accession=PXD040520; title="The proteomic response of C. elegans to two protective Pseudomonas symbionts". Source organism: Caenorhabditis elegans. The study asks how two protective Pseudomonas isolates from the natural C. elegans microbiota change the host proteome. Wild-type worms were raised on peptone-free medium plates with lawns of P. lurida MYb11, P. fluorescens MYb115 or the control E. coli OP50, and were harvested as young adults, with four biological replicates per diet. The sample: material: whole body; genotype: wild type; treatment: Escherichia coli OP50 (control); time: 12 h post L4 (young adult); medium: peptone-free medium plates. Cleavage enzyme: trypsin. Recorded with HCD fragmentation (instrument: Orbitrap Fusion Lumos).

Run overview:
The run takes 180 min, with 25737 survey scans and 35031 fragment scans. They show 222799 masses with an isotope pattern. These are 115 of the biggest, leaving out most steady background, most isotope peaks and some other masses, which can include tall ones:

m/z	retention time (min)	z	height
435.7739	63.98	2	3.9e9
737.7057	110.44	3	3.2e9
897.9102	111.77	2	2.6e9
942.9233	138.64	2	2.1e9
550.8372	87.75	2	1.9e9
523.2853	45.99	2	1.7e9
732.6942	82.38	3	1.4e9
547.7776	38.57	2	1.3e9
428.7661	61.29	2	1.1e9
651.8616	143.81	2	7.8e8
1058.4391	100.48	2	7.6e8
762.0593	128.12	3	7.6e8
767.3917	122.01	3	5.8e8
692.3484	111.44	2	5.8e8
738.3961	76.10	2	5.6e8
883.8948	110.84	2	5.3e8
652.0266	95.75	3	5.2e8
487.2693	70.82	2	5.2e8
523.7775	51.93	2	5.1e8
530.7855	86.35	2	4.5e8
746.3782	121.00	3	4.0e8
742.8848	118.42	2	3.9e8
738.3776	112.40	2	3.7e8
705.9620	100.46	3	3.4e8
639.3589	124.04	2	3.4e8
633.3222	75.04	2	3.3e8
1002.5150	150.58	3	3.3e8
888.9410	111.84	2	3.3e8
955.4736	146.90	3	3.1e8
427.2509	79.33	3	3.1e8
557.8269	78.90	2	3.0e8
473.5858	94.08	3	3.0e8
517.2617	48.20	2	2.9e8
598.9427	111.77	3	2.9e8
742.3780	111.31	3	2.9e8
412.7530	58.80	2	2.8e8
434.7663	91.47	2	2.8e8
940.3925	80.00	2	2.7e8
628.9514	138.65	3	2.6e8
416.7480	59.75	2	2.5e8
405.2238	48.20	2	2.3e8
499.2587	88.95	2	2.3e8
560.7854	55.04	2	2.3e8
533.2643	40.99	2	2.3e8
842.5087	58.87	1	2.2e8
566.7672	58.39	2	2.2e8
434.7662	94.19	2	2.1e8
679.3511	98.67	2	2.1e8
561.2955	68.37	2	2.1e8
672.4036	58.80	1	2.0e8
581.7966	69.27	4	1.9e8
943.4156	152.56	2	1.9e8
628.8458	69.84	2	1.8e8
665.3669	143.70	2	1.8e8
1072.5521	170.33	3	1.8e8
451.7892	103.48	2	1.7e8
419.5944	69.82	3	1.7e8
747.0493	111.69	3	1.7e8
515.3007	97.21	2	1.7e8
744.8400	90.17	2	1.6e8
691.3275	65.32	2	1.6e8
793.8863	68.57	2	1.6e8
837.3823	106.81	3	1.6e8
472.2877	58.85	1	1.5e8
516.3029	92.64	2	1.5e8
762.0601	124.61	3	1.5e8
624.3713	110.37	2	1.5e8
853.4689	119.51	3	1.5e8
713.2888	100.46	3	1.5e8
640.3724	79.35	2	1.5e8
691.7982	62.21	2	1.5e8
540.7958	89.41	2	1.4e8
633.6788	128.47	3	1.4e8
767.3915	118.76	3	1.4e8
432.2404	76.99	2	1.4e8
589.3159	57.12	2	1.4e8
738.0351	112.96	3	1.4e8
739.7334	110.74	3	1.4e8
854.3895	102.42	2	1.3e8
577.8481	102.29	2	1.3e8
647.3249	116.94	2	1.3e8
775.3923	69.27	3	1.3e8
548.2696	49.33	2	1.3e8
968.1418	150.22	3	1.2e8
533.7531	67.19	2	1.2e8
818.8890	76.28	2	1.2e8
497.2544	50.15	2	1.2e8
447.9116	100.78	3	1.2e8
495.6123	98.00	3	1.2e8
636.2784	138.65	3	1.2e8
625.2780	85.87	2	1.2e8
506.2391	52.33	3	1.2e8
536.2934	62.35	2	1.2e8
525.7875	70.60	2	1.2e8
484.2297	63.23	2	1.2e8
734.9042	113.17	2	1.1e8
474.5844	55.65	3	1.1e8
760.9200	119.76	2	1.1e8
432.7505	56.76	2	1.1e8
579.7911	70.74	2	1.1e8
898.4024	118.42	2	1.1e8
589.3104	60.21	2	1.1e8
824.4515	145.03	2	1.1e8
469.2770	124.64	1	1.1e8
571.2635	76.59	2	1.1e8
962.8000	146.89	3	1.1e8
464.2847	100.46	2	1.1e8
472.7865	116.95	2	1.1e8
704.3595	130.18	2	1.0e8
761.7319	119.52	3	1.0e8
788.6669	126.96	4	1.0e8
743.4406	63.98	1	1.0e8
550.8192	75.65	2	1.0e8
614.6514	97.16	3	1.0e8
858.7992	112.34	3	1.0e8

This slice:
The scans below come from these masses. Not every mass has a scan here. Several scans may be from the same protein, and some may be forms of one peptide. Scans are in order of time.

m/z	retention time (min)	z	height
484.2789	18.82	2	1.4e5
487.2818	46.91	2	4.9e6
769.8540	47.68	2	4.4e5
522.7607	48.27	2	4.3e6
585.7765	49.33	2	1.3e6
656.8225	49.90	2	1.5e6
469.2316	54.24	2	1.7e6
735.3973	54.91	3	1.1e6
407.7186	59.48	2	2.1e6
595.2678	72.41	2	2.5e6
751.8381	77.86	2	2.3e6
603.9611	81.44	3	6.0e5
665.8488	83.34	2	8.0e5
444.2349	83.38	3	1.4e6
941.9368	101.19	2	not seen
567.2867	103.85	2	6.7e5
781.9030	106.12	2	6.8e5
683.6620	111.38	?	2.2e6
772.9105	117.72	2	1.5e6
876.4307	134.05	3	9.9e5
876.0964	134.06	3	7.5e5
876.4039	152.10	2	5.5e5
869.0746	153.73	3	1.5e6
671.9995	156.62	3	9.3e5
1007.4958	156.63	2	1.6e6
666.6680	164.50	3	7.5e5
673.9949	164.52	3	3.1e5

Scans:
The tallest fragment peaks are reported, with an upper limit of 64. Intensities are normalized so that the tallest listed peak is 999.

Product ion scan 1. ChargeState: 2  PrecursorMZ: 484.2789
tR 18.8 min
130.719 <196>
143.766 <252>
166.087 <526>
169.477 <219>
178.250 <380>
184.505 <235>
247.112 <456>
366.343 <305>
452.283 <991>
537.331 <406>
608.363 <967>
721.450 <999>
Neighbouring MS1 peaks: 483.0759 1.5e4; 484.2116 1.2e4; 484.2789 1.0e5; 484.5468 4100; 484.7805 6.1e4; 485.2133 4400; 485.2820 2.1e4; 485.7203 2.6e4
Candidate: VM(ox)IAHRPK
How sure: 0.90
Source protein: Phosphoenolpyruvate carboxykinase [GTP] (pck-1, O44906)
Interpreted peaks: 247.112 [b2] | 452.283 [precursor-64^2+] | 537.331 [y4] | 608.363 [y5] | 721.450 [y6]

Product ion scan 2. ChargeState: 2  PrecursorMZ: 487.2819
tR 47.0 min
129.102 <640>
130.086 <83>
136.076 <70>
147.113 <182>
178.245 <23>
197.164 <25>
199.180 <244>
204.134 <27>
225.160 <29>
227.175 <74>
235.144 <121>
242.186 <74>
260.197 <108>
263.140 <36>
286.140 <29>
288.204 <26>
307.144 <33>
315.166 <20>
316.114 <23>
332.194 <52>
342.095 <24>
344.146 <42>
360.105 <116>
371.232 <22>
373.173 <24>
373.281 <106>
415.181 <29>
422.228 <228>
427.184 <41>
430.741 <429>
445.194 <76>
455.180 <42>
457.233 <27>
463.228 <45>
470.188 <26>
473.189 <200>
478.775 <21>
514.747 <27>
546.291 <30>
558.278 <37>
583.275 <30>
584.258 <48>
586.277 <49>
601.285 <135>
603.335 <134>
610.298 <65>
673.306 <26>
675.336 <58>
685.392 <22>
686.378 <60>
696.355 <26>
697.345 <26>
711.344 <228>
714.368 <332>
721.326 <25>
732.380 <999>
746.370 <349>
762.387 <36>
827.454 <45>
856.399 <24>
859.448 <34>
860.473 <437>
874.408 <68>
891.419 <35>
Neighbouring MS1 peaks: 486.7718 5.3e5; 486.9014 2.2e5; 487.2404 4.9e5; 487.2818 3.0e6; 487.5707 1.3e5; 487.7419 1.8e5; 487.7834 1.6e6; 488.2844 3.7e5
Candidate: IKEDDLIK
How sure: 0.99
Source protein: Myosin regulatory light chain 1 (mlc-1, P19625) (or a close relative)
Interpreted peaks: 129.102 [y1-18] | 130.086 [y1-17] | 147.113 [y1] | 199.180 [int. LI-28] | 225.160 [b2-17] | 227.175 [int. LI] | 242.186 [b2] | 260.197 [y2] | 342.095 [int. EDD-18] | 344.146 [int. DDL] | 360.105 [int. EDD] | 371.232 [b3] | 373.173 [int. KED] | 373.281 [y3] | 422.228 [y7-17^2+] | 430.741 [y7^2+] | 457.233 [int. DDLI] | 473.189 [int. EDDL] | 478.775 [precursor-17^2+] | 583.275 [b5-18] | 584.258 [b5-17] | 601.285 [b5] | 603.335 [y5] | 696.355 [b6-18] | 697.345 [b6-17] | 714.368 [b6] | 732.380 [y6] | 827.454 [b7] | 860.473 [y7]

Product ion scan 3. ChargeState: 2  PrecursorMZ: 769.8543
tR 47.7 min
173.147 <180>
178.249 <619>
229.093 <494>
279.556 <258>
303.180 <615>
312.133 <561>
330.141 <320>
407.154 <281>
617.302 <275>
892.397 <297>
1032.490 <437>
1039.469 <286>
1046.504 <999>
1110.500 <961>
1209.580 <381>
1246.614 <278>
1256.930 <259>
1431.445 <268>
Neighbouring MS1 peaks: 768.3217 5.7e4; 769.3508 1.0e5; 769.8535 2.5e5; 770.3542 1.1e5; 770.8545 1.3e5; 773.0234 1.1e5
Candidate: NNTVAFM(ox)QAQDQR
How sure: 0.99
Source protein: Calponin-like protein OV9M (clik-1, Q23050)
Interpreted peaks: 229.093 [b2] | 303.180 [y2] | 312.133 [b3-18] | 330.141 [b3] | 617.302 [y5] | 892.397 [y7] | 1039.469 [y8] | 1046.504 [y9-64] | 1110.500 [y9] | 1209.580 [y10] | 1246.614 [y11-64]

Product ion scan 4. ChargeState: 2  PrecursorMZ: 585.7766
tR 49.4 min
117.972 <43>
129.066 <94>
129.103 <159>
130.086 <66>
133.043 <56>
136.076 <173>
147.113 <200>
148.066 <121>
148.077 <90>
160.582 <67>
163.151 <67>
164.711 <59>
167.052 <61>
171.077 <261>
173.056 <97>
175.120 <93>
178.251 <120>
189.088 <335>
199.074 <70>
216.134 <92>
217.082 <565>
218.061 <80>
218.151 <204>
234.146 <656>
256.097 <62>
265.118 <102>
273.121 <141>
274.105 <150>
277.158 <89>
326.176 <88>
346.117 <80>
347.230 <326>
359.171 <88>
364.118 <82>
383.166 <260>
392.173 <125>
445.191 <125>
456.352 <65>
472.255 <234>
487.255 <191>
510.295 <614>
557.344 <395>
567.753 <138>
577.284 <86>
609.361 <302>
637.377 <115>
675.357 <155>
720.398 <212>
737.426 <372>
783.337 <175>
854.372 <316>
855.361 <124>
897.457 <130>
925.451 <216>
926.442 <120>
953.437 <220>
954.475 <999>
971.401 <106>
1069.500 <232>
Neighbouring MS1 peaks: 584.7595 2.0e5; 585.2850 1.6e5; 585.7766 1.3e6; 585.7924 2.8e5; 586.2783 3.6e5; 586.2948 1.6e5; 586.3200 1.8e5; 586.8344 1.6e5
Candidate: TDGC(cam)QVYLSK
How sure: 0.99
Source protein: Adenylyl cyclase-associated protein (cas-1, H2L023)
Interpreted peaks: 129.103 [y1-18] | 130.086 [y1-17] | 133.043 [imm C(cam)] | 136.076 [imm Y] | 147.113 [y1] | 173.056 [int. DG] | 189.088 [a2] | 199.074 [b2-18] | 216.134 [y2-18] | 217.082 [b2] | 218.061 [int. GC(cam)] | 234.146 [y2] | 256.097 [b3-18] | 274.105 [b3] | 277.158 [int. YL] | 346.117 [int. GC(cam)Q] | 347.230 [y3] | 445.191 [int. GC(cam)QV] | 510.295 [y4] | 609.361 [y5] | 720.398 [y6-17] | 737.426 [y6] | 897.457 [y7] | 954.475 [y8] | 1069.500 [y9]

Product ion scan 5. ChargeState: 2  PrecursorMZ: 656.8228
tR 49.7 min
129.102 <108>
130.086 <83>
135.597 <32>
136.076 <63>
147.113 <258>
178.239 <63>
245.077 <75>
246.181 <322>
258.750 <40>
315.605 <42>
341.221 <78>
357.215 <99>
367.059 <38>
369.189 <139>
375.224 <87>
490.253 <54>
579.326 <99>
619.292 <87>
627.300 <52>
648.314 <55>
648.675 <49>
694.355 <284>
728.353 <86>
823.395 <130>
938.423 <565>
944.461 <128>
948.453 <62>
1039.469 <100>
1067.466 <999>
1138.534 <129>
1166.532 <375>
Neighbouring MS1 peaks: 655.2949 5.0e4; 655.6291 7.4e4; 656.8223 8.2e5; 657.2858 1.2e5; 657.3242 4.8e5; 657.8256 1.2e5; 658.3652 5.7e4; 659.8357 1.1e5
Candidate: (+26)-RGEPLDEDEVK
How sure: 0.70
Source protein: Myosin regulatory light chain 1 (mlc-1, P19625) (or a close relative), if the peptide is right
Interpreted peaks: 129.102 [y1-18] | 130.086 [y1-17] | 147.113 [y1] | 245.077 [int. DE] | 246.181 [y2] | 357.215 [y3-18] | 369.189 [b3] | 375.224 [y3] | 490.253 [y4] | 579.326 [b5] | 619.292 [y5] | 648.314 [precursor-17^2+] | 694.355 [b6] | 823.395 [b7] | 938.423 [b8] | 944.461 [y8] | 1039.469 [a9] | 1067.466 [b9] | 1138.534 [a10] | 1166.532 [b10]

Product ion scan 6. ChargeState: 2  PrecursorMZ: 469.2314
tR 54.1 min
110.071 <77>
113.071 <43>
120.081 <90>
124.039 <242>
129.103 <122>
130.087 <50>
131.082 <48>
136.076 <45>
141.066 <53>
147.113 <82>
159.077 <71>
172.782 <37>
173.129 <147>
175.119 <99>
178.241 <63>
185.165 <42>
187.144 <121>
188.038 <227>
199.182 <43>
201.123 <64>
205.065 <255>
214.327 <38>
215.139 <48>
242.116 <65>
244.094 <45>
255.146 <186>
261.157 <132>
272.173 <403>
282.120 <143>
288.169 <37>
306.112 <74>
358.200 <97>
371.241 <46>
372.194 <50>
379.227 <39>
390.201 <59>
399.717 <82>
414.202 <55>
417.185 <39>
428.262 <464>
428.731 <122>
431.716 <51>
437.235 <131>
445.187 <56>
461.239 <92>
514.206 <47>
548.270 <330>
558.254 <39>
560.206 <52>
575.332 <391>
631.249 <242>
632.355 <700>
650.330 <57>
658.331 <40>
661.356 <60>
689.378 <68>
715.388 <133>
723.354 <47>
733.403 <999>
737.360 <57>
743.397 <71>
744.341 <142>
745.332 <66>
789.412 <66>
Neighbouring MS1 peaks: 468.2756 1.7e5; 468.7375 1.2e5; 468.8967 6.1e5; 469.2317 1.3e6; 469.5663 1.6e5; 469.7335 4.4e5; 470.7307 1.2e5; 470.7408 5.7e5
Candidate: GM(ox)TGFGVPR
How sure: 0.99
Source protein: Calponin-like protein OV9M (clik-1, Q23050)
Interpreted peaks: 120.081 [imm F] | 131.082 [int. TG-28] | 141.066 [b2-64] | 159.077 [int. TG] | 175.119 [y1] | 205.065 [b2] | 242.116 [b3-64] | 255.146 [y2-17] | 272.173 [y2] | 288.169 [y5^2+] | 306.112 [b3] | 358.200 [y7-18^2+] | 371.241 [y3] | 428.262 [y4] | 431.716 [y8-18^2+] | 437.235 [precursor-64^2+] | 575.332 [y5] | 632.355 [y6] | 715.388 [y7-18] | 733.403 [y7] | 745.332 [b8-18]

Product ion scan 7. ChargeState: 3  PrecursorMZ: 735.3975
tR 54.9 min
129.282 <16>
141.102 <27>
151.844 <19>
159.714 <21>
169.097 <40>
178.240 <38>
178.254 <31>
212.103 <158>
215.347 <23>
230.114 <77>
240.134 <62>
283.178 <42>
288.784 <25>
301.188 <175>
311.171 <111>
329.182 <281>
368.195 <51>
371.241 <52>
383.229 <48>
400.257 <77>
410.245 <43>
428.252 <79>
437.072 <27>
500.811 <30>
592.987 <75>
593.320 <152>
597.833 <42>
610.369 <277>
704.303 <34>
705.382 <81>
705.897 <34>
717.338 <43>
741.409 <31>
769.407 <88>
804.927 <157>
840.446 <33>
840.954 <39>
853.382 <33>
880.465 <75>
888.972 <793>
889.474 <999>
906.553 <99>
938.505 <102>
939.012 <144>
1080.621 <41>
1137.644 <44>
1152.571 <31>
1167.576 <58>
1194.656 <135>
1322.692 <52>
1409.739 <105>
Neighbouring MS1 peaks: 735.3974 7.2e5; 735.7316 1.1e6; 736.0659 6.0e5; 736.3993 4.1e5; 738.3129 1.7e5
Candidate: GTAVVPAAGASQGGSSPAKPAAPVR
How sure: 0.99
Source protein: Adenylyl cyclase-associated protein (cas-1, H2L023)
Interpreted peaks: 141.102 [int. PA-28] | 169.097 [int. PA] | 212.103 [b3-18] | 230.114 [b3] | 240.134 [int. PAA] | 301.188 [a4] | 311.171 [b4-18] | 329.182 [b4] | 368.195 [int. PAAGA] | 371.241 [y3] | 400.257 [a5] | 410.245 [b5-18] | 428.252 [b5] | 597.833 [y13^2+] | 610.369 [y6] | 705.382 [y15^2+] | 769.407 [y17^2+] | 804.927 [y18^2+] | 840.446 [y19^2+] | 840.954 [y19^2+ iso1] | 880.465 [y20-17^2+] | 888.972 [y20^2+] | 889.474 [y20^2+ iso1] | 906.553 [y9] | 938.505 [y21^2+] | 939.012 [y21^2+ iso1] | 1080.621 [y11] | 1137.644 [y12] | 1194.656 [y13] | 1409.739 [y15]

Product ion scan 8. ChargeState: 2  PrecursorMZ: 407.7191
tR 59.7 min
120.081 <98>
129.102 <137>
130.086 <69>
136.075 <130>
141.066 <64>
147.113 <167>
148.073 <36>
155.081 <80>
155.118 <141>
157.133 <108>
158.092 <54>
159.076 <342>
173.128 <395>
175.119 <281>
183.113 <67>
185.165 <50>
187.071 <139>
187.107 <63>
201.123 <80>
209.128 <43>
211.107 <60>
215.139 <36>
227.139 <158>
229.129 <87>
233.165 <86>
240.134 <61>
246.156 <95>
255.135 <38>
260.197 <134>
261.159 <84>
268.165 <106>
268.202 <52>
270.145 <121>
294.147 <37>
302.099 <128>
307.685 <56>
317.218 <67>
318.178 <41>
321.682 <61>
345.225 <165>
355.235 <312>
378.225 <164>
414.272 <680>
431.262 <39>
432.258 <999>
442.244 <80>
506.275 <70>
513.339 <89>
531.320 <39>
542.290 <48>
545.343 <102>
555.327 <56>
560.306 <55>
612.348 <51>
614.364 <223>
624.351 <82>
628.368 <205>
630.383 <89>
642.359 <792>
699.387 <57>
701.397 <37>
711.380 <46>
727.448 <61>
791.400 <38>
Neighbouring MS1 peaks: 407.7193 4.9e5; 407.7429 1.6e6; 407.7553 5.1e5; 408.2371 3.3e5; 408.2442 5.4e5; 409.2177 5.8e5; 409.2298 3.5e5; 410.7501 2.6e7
Candidate: DADVPGLK
How sure: 0.99
Source protein: Peptidase S28 (pcp-3, O02252)
Interpreted peaks: 129.102 [y1-18] | 130.086 [y1-17] | 147.113 [y1] | 159.076 [a2] | 187.071 [b2] | 260.197 [y2] | 268.165 [int. PGL] | 302.099 [b3] | 317.218 [y3] | 414.272 [y4] | 513.339 [y5] | 628.368 [y6]

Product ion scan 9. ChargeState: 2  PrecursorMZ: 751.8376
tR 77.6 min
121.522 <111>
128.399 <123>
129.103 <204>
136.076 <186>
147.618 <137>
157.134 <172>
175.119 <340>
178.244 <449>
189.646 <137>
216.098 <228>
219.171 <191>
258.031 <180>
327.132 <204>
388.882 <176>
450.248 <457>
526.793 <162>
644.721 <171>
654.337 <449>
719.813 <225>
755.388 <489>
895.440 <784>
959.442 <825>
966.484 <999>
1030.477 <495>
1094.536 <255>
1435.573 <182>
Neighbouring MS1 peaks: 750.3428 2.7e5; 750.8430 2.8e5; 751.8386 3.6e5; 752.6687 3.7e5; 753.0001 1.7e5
Candidate: EGASQAGM(ox)TGFGAFR
How sure: 0.90
Source protein: Calponin-like protein OV9M (clik-1, Q23050)
Interpreted peaks: 175.119 [y1] | 216.098 [int. GAS] | 327.132 [b4-18] | 450.248 [y4] | 654.337 [y6] | 755.388 [y7] | 895.440 [y9-64] | 959.442 [y9] | 966.484 [y10-64] | 1030.477 [y10] | 1094.536 [y11-64]

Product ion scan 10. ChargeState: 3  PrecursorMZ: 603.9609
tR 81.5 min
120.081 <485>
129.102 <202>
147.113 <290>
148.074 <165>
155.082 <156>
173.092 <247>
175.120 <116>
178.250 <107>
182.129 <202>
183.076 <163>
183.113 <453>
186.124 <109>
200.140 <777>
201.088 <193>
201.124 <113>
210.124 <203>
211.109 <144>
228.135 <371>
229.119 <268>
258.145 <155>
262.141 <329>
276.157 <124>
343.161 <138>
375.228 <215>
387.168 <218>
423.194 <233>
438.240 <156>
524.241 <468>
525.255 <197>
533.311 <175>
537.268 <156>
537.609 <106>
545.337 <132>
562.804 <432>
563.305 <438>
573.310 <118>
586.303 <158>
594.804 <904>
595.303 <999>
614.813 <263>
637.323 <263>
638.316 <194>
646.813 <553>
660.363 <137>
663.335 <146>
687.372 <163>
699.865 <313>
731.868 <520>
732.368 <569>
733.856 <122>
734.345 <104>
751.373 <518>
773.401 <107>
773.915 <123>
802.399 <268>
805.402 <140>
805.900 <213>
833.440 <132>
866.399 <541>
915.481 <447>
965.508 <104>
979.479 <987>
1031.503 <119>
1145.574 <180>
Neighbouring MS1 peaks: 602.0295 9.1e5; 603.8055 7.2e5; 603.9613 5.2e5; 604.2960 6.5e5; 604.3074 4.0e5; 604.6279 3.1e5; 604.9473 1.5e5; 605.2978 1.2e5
Candidate: EAFGIM(ox)DQNKDGIIDK
How sure: 0.99
Source protein: Myosin regulatory light chain 1 (mlc-1, P19625) (or a close relative)
Interpreted peaks: 120.081 [imm F] | 129.102 [y1-18] | 147.113 [y1] | 173.092 [a2] | 183.076 [b2-18] | 201.088 [b2] | 262.141 [y2] | 375.228 [y3] | 387.168 [b4-18] | 537.268 [y14^3+] | 545.337 [y5] | 614.813 [y11-64^2+] | 646.813 [y11^2+] | 660.363 [y6] | 699.865 [y13-64^2+] | 731.868 [y13^2+] | 732.368 [y13^2+ iso1] | 773.401 [y14-64^2+] | 805.402 [y14^2+] | 805.900 [y14^2+ iso1] | 1145.574 [y10]

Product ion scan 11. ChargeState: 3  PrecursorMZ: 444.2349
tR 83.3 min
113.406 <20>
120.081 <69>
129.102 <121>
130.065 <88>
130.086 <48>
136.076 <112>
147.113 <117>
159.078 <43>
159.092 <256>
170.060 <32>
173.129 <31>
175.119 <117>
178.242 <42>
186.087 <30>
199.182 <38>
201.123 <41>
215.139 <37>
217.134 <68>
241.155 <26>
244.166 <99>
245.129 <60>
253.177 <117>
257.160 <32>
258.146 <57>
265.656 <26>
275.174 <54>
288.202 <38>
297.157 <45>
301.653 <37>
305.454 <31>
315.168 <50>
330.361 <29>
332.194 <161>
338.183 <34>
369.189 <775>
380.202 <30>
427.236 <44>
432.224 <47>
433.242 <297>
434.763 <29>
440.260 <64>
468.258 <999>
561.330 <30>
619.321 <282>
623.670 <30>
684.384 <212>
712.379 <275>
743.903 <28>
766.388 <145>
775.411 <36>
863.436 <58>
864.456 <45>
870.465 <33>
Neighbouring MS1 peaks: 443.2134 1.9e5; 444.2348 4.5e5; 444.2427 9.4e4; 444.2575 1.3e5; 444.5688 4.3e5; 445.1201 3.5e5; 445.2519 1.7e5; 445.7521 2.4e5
Candidate: RPDVPFWTGQK
How sure: 0.99
Source protein: Calponin-like protein OV9M (clik-1, Q23050)
Interpreted peaks: 120.081 [imm F] | 129.102 [y1-18] | 130.086 [y1-17] | 147.113 [y1] | 159.078 [int. TG] | 159.092 [imm W] | 186.087 [int. GQ] | 217.134 [int. PF-28] | 245.129 [int. PF] | 257.160 [y2-18] | 258.146 [y2-17] | 275.174 [y2] | 301.653 [y5-17^2+] | 315.168 [y3-17] | 332.194 [y3] | 369.189 [b3] | 432.224 [y7^2+] | 433.242 [y4] | 440.260 [a4] | 468.258 [b4] | 619.321 [y5] | 684.384 [a6] | 712.379 [b6] | 766.388 [y6] | 863.436 [y7]

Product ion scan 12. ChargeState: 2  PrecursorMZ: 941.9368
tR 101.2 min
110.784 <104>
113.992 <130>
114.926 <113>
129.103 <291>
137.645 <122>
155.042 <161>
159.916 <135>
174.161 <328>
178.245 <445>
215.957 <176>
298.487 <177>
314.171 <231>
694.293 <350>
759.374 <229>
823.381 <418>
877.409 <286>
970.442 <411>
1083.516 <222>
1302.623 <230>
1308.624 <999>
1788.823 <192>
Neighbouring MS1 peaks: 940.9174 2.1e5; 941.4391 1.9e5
Candidate: AELM(ox)NPAGIYIC(cam)DGSQK
How sure: 0.90
Source protein: Phosphoenolpyruvate carboxykinase [GTP] (pck-1, O44906)
Interpreted peaks: 129.103 [y1-18] | 314.171 [b3] | 694.293 [y6] | 970.442 [y8] | 1083.516 [y9] | 1308.624 [y12]

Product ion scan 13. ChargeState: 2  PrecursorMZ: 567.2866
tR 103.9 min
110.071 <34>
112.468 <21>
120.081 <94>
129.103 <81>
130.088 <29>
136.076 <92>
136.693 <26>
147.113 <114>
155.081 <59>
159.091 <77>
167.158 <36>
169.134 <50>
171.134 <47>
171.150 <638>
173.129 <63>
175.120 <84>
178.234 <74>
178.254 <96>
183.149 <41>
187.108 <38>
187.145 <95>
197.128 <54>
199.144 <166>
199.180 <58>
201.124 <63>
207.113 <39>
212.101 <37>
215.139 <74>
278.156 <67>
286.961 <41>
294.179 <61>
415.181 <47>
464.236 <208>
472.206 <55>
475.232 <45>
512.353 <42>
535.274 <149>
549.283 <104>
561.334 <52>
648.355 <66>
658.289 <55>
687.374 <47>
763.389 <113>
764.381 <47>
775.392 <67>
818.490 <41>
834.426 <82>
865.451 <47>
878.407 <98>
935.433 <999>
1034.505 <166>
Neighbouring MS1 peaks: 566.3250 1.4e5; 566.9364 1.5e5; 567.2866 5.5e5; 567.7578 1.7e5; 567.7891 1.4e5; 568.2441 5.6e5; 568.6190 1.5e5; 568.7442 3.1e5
Candidate: VVGDDIAWMK
How sure: 0.99
Source protein: Phosphoenolpyruvate carboxykinase [GTP] (pck-1, O44906)
Interpreted peaks: 129.103 [y1-18] | 130.088 [y1-17] | 147.113 [y1] | 159.091 [imm W] | 171.150 [a2] | 199.144 [b2] | 278.156 [y2] | 415.181 [int. DDIA] | 464.236 [y3] | 535.274 [y4] | 648.355 [y5] | 763.389 [y6] | 878.407 [y7] | 935.433 [y8] | 1034.505 [y9]

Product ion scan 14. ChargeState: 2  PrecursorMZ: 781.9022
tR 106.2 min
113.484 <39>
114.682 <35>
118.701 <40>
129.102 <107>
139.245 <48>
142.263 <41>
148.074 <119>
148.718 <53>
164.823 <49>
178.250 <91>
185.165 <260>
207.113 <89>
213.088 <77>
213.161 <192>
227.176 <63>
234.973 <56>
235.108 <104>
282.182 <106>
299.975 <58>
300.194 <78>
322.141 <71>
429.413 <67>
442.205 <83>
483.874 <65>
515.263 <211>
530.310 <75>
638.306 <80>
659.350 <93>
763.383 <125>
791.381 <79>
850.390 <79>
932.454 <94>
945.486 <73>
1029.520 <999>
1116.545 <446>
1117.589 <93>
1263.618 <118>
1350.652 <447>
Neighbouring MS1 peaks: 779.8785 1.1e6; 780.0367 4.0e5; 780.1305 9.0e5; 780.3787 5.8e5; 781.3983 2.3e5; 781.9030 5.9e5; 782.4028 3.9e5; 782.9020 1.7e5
Candidate: LVSFSPC(cam)LEQVQR
How sure: 0.99
Source protein: tRNA (adenine(58)-N(1))-methyltransferase catalytic subunit TRMT61A (CELE_W02A11.1, G5EGR8)
Interpreted peaks: 185.165 [a2] | 207.113 [int. SF-28] | 213.161 [b2] | 235.108 [int. SF] | 282.182 [b3-18] | 300.194 [b3] | 322.141 [int. SFS] | 515.263 [y8^2+] | 530.310 [y4] | 659.350 [y5] | 763.383 [a7] | 791.381 [b7] | 932.454 [y7] | 1029.520 [y8] | 1116.545 [y9] | 1263.618 [y10] | 1350.652 [y11]

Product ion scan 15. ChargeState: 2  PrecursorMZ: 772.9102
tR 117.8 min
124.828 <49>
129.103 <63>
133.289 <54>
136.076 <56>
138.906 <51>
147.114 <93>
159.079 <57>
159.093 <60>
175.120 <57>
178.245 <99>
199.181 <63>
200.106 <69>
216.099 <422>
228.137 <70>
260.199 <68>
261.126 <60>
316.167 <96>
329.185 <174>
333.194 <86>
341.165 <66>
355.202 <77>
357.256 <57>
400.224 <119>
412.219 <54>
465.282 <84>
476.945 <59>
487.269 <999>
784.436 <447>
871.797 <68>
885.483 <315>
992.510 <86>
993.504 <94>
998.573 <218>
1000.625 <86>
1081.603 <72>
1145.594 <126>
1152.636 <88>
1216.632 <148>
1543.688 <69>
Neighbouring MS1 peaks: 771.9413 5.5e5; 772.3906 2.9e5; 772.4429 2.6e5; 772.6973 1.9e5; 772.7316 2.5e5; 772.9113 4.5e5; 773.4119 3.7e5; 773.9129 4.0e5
Candidate: TNLAM(ox)LTPTVPGWK
How sure: 0.99
Source protein: Phosphoenolpyruvate carboxykinase [GTP] (pck-1, O44906)
Interpreted peaks: 129.103 [y1-18] | 147.114 [y1] | 159.093 [imm W] | 216.099 [b2] | 228.137 [int. NL] | 261.126 [int. M(ox)L] | 316.167 [y2-17] | 329.185 [b3] | 333.194 [y2] | 341.165 [int. PGW] | 355.202 [int. TVPG] | 400.224 [b4] | 487.269 [y4] | 784.436 [y7] | 885.483 [y8] | 998.573 [y9] | 1145.594 [y10] | 1216.632 [y11]

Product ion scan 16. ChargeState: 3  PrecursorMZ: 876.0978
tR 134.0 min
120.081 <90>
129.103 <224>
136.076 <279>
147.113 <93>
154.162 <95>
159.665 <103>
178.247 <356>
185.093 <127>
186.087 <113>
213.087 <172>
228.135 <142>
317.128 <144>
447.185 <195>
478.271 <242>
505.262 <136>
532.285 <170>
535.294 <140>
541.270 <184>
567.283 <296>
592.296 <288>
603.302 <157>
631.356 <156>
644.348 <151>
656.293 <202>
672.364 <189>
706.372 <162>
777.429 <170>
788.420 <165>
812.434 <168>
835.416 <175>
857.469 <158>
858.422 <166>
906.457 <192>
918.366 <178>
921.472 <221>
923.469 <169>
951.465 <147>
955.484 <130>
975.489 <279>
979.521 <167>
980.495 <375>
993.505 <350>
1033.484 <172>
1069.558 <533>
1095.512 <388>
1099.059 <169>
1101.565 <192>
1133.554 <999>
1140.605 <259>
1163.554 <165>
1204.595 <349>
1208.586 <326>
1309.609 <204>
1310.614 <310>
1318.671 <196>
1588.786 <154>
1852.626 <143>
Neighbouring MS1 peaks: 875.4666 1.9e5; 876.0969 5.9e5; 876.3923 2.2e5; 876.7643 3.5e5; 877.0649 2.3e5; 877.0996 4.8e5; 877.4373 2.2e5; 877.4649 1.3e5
Candidate: SDLKDLYASMGQIAPDSQIDAM(ox)IK
How sure: 0.90
Source protein: Myosin regulatory light chain 1 (mlc-1, P19625) (or a close relative)
Interpreted peaks: 129.103 [y1-18] | 136.076 [imm Y] | 147.113 [y1] | 317.128 [int. MGQ] | 478.271 [y4] | 541.270 [b5-18] | 567.283 [y10^2+] | 656.293 [int. PDSQID] | 672.364 [b6] | 706.372 [y6] | 835.416 [b7] | 857.469 [y8-64] | 906.457 [b8] | 921.472 [y8] | 975.489 [b9-18] | 993.505 [b9] | 1069.558 [y10-64] | 1133.554 [y10] | 1163.554 [b11-18] | 1204.595 [y11] | 1309.609 [b12] | 1310.614 [b12 iso1]

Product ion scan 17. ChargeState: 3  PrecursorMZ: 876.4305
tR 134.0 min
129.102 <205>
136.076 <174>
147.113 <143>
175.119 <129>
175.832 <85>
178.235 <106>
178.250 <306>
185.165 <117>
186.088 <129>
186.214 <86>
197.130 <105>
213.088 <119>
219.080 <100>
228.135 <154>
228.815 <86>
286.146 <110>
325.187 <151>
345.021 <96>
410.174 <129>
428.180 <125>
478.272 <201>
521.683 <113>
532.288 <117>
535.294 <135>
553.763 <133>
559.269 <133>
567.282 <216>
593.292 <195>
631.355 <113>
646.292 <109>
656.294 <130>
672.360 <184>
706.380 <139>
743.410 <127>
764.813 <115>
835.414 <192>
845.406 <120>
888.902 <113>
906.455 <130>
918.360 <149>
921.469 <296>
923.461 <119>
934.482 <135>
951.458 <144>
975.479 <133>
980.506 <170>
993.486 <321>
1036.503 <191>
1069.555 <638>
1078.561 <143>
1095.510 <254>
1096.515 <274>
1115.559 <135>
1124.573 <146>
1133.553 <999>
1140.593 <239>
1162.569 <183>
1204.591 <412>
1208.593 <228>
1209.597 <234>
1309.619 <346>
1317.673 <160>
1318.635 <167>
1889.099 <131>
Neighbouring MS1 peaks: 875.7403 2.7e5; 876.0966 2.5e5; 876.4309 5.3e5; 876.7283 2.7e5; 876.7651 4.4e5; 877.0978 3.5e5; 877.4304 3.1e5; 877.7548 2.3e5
Candidate: SDLKDLYASMGQIAPDSQIDAM(ox)IK isolated at M+1
How sure: 0.99
Source protein: Myosin regulatory light chain 1 (mlc-1, P19625) (or a close relative)
Interpreted peaks: 129.102 [y1-18] | 136.076 [imm Y] | 147.113 [y1] | 186.088 [int. GQ] | 213.088 [int. PD] | 219.080 [int. SM] | 428.180 [int. PDSQ] | 478.272 [y4] | 553.763 [b10-18^2+] | 559.269 [b5] | 567.282 [y10^2+] | 593.292 [y5] | 646.292 [b12-18^2+] | 672.360 [b6] | 706.380 [y6] | 835.414 [b7] | 906.455 [b8] | 921.469 [y8] | 975.479 [b9-18] | 993.486 [b9] | 1036.503 [y9] | 1069.555 [y10-64] | 1115.559 [y10-18] | 1133.553 [y10] | 1140.593 [y11-64] | 1204.591 [y11] | 1309.619 [b12] | 1317.673 [y12]

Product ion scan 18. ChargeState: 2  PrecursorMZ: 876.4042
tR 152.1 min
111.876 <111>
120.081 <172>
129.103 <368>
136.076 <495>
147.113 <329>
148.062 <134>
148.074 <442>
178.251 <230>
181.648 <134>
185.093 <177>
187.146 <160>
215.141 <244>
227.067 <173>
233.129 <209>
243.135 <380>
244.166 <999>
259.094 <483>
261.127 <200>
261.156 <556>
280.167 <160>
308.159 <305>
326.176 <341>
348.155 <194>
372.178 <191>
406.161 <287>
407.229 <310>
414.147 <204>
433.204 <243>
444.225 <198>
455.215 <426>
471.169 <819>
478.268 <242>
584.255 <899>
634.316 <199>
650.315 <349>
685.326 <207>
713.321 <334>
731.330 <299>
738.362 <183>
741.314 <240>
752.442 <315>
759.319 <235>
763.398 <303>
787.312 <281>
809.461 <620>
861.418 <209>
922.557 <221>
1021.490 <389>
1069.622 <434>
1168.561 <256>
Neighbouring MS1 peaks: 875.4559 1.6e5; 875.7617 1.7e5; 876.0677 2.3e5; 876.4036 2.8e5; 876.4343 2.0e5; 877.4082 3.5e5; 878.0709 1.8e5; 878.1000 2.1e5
Candidate: (pyro)-QTLEEFEELGDAYPK
How sure: 0.99
Source protein: tRNA (adenine(58)-N(1))-methyltransferase catalytic subunit TRMT61A (CELE_W02A11.1, G5EGR8)
Interpreted peaks: 120.081 [imm F] | 129.103 [y1-18] | 136.076 [imm Y] | 147.113 [y1] | 185.093 [a2] | 187.146 [int. TL-28] | 215.141 [int. TL] | 243.135 [int. LE] | 244.166 [y2] | 259.094 [int. EE] | 308.159 [b3-18] | 326.176 [b3] | 372.178 [int. LEE] | 406.161 [int. EEF] | 407.229 [y3] | 455.215 [b4] | 478.268 [y4] | 584.255 [b5] | 650.315 [y6] | 713.321 [b6-18] | 731.330 [b6] | 763.398 [y7] | 1021.490 [y9] | 1168.561 [y10]

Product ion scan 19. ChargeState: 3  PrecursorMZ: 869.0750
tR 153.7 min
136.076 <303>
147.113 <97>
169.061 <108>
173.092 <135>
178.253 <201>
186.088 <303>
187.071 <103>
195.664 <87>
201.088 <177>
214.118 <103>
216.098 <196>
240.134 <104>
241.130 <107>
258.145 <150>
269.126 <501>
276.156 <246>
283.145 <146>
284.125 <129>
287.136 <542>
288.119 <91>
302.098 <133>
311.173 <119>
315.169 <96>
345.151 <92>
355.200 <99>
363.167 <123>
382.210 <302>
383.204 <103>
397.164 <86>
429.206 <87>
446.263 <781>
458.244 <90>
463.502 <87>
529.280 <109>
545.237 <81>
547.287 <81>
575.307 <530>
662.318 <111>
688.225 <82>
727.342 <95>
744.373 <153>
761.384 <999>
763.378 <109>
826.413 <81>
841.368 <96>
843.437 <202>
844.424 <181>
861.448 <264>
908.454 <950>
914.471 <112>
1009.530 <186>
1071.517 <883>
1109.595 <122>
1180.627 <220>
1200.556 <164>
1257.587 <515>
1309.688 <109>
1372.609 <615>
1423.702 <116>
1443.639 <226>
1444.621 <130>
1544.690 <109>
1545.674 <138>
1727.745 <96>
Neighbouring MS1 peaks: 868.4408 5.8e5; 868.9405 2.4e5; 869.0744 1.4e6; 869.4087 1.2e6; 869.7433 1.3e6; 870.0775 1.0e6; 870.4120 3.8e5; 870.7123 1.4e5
Candidate: ANTIFTNVAETADGEYFWEGLEK
How sure: 0.99
Source protein: Phosphoenolpyruvate carboxykinase [GTP] (pck-1, O44906)
Interpreted peaks: 136.076 [imm Y] | 147.113 [y1] | 169.061 [b2-17] | 173.092 [int. TA] | 186.088 [b2] | 187.071 [int. AD] | 201.088 [int. AE] | 214.118 [int. NV] | 216.098 [int. NT] | 258.145 [y2-18] | 269.126 [b3-18] | 276.156 [y2] | 287.136 [b3] | 288.119 [int. TAD] | 302.098 [int. DGE] | 315.169 [int. TNV] | 363.167 [int. FTN] | 382.210 [b4-18] | 446.263 [y4] | 529.280 [b5-18] | 547.287 [b5] | 575.307 [y5] | 744.373 [b7-18] | 761.384 [y6] | 843.437 [b8-18] | 844.424 [b8-17] | 861.448 [b8] | 908.454 [y7] | 914.471 [b9-18] | 1071.517 [y8] | 1200.556 [y9] | 1257.587 [y10] | 1372.609 [y11] | 1443.639 [y12] | 1544.690 [y13] | 1727.745 [y15-17]

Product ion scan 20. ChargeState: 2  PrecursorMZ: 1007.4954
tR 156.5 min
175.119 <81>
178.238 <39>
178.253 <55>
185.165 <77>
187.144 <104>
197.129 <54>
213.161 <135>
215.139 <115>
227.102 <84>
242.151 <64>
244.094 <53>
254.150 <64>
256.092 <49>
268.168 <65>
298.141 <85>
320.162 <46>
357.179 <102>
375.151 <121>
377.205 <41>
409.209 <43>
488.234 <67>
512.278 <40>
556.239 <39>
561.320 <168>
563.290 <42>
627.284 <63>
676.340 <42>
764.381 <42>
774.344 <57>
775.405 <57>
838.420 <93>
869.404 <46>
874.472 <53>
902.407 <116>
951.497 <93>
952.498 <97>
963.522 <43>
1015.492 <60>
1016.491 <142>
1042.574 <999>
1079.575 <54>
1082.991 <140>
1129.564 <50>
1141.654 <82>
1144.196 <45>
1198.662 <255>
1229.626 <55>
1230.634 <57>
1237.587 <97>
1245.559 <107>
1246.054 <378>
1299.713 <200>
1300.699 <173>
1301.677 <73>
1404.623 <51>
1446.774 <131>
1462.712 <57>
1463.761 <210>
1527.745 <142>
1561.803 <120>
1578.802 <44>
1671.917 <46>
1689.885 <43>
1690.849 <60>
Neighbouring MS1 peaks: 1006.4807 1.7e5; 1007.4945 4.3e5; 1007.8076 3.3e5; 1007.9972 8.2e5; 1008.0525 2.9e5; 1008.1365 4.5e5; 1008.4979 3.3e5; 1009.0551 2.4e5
Candidate: LTGTDPEATIIGAFAM(ox)FDK
How sure: 0.90
Source protein: Myosin regulatory light chain 1 (mlc-1, P19625)
Interpreted peaks: 187.144 [a2] | 197.129 [b2-18] | 215.139 [b2] | 254.150 [b3-18] | 409.209 [y3] | 488.234 [b5] | 556.239 [y4] | 627.284 [y5] | 774.344 [y6] | 902.407 [y8] | 951.497 [y9-64] | 952.498 [y9-64 iso1] | 1015.492 [y9] | 1229.626 [y11] | 1230.634 [y11 iso1]
Looks chimeric with: VILQDFTGVPAVVDLAAMR (2+), giving 175.119 [y1] | 213.161 [b2] | 561.320 [y5] | 676.340 [y6] | 874.472 [b8] | 1042.574 [y10] | 1198.662 [y12] | 1299.713 [y13] | 1446.774 [y14] | 1561.803 [y15]

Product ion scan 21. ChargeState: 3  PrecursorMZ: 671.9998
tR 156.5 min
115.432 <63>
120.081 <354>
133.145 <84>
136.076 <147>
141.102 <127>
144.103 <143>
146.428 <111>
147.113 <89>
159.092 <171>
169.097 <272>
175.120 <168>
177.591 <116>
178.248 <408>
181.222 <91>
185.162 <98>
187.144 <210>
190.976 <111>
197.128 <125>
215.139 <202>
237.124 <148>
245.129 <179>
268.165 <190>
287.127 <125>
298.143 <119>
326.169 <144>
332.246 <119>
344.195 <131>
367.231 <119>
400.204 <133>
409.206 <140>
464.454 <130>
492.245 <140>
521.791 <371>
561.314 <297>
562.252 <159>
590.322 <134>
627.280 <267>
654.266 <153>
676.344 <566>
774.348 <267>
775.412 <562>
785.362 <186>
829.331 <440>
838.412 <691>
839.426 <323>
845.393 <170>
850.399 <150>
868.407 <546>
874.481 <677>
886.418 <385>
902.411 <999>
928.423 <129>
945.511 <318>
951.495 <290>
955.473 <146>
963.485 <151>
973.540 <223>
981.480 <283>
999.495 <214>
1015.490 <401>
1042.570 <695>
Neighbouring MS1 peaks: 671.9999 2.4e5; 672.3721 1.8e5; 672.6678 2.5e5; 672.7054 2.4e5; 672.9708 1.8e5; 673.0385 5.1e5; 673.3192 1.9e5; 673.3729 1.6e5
Same neutral mass as scan 20, in a different charge state and at about the same time. Recurring here: that scan's b2, y3, y5, y6, y8 and y9.
Candidate: LTGTDPEATIIGAFAM(ox)FDK
How sure: 0.99
Source protein: Myosin regulatory light chain 1 (mlc-1, P19625)
Interpreted peaks: 120.081 [imm F] | 147.113 [y1] | 187.144 [a2] | 197.128 [b2-18] | 215.139 [b2] | 409.206 [y3] | 492.245 [y4-64] | 627.280 [y5] | 774.348 [y6] | 785.362 [b8] | 838.412 [y8-64] | 845.393 [y7] | 868.407 [b9-18] | 886.418 [b9] | 902.411 [y8] | 951.495 [y9-64] | 981.480 [b10-18] | 999.495 [b10] | 1015.490 [y9]
Looks chimeric with: VILQDFTGVPAVVDLAAMR (3+), giving 175.120 [y1] | 561.314 [y5] | 676.344 [y6] | 775.412 [y7] | 874.481 [y8] | 945.511 [y9] | 973.540 [b9] | 1042.570 [y10]

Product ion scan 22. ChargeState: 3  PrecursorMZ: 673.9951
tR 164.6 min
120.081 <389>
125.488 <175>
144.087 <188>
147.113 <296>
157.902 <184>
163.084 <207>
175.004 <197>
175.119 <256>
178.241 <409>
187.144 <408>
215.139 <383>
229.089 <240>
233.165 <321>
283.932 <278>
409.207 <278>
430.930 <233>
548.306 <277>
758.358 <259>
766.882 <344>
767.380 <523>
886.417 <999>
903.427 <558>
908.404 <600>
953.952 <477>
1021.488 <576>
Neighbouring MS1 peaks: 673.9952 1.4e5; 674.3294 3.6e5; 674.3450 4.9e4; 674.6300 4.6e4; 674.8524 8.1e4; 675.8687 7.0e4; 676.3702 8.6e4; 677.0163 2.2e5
Compared with scan 21, the neutral mass is about 5.99 Da heavier. Recurring here: that scan's b2, y1 and y3.
Candidate: LTGTDPEATIIGAFAMFDK, carrying a sodium ion in place of a proton (+21.982 Da) at an undetermined site
How sure: 0.90
Source protein: Myosin regulatory light chain 1 (mlc-1, P19625)
Interpreted peaks: 120.081 [imm F] | 147.113 [y1] | 187.144 [a2] | 215.139 [b2] | 409.207 [y3] | 758.358 [y6] | 766.882 [y14^2+] | 767.380 [y14^2+ iso1] | 886.417 [y8] | 903.427 [y17^2+] | 908.404 [b9] | 953.952 [y18^2+] | 1021.488 [b10]

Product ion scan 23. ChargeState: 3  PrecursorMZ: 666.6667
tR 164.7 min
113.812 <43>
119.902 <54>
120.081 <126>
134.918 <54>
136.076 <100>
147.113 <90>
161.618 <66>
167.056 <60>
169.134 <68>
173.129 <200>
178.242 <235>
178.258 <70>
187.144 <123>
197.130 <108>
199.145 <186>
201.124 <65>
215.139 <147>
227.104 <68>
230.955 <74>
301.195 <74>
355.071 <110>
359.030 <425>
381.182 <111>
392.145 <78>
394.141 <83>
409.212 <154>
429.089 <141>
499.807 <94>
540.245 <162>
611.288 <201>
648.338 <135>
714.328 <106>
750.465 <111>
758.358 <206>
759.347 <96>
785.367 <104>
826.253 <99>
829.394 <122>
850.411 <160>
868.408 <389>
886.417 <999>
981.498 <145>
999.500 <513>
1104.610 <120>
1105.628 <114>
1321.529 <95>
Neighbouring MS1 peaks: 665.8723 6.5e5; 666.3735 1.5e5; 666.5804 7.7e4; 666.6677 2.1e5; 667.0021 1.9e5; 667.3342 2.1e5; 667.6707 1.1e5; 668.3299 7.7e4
Relative to scan 20, this peptide measures about 16.00 Da lighter. Shared peaks include scan 20's b2 and y3. Shifted by that mass: scan 20's y4 to 540.245, y5 to 611.288, y6 to 758.358.
Candidate: LTGTDPEATIIGAFAMFDK
How sure: 0.99
Source protein: Myosin regulatory light chain 1 (mlc-1, P19625)
Interpreted peaks: 120.081 [imm F] | 147.113 [y1] | 187.144 [a2] | 197.130 [b2-18] | 215.139 [b2] | 227.104 [int. PE] | 409.212 [y3] | 540.245 [y4] | 611.288 [y5] | 714.328 [b7] | 758.358 [y6] | 785.367 [b8] | 829.394 [y7] | 868.408 [b9-18] | 886.417 [b9] | 981.498 [b10-18] | 999.500 [b10]

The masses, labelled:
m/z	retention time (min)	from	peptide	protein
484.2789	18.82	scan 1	VM(ox)IAHRPK	pck-1
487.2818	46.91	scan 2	IKEDDLIK	mlc-1 (or a close relative)
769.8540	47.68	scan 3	NNTVAFM(ox)QAQDQR	clik-1
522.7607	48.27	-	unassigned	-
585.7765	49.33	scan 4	TDGC(cam)QVYLSK	cas-1
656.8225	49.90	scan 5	(+26)-RGEPLDEDEVK (uncertain)	mlc-1 (or a close relative), if the peptide is right
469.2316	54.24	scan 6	GM(ox)TGFGVPR	clik-1
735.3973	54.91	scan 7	GTAVVPAAGASQGGSSPAKPAAPVR	cas-1
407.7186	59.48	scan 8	DADVPGLK	pcp-3
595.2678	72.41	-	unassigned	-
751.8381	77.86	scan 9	EGASQAGM(ox)TGFGAFR	clik-1
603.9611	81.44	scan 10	EAFGIM(ox)DQNKDGIIDK	mlc-1 (or a close relative)
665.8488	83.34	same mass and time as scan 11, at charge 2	RPDVPFWTGQK	clik-1
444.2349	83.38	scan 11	RPDVPFWTGQK	clik-1
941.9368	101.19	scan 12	AELM(ox)NPAGIYIC(cam)DGSQK	pck-1
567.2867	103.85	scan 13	VVGDDIAWMK	pck-1
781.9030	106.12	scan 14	LVSFSPC(cam)LEQVQR	tRNA (adenine(58)-N(1))-methyltransferase catalytic subunit TRMT61A (G5EGR8)
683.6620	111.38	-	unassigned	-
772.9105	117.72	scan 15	TNLAM(ox)LTPTVPGWK	pck-1
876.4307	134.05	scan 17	SDLKDLYASMGQIAPDSQIDAM(ox)IK isolated at M+1	mlc-1 (or a close relative)
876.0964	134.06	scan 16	SDLKDLYASMGQIAPDSQIDAM(ox)IK	mlc-1 (or a close relative)
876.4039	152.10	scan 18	(pyro)-QTLEEFEELGDAYPK	tRNA (adenine(58)-N(1))-methyltransferase catalytic subunit TRMT61A (G5EGR8)
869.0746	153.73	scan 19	ANTIFTNVAETADGEYFWEGLEK	pck-1
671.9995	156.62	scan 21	LTGTDPEATIIGAFAM(ox)FDK	mlc-1
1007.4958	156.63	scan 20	LTGTDPEATIIGAFAM(ox)FDK	mlc-1
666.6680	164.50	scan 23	LTGTDPEATIIGAFAMFDK	mlc-1
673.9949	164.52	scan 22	LTGTDPEATIIGAFAMFDK, carrying a sodium ion in place of a proton (+21.982 Da) at an undetermined site	mlc-1

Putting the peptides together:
- Scans 1, 12, 13, 15 and 19: 5 peptides of Phosphoenolpyruvate carboxykinase [GTP] (pck-1, O44906). These scans cover residues 52-68, 235-242, 309-322, 325-334 and 371-393 of its 651 residues.
- Scans 2, 10, 16, 17, 20, 21, 22 and 23: 4 peptides of Myosin regulatory light chain 1 (mlc-1, P19625). These scans cover residues 31-70, 89-107 and 113-120 of its 170 residues. 3 of the peptides could also come from a close relative. Scan 5 may belong here too.
- Scans 3, 6, 9 and 11: 4 peptides of Calponin-like protein OV9M (clik-1, Q23050). These scans cover residues 117-125, 293-320 and 368-378 of its 406 residues.
- Scans 4 and 7: 2 peptides of Adenylyl cyclase-associated protein (cas-1, H2L023). These scans cover residues 312-336 and 433-442 of its 495 residues.
- Scans 14 and 18: 2 peptides of tRNA (adenine(58)-N(1))-methyltransferase catalytic subunit TRMT61A (CELE_W02A11.1, G5EGR8). These scans cover residues 207-219 and 250-264 of its 312 residues.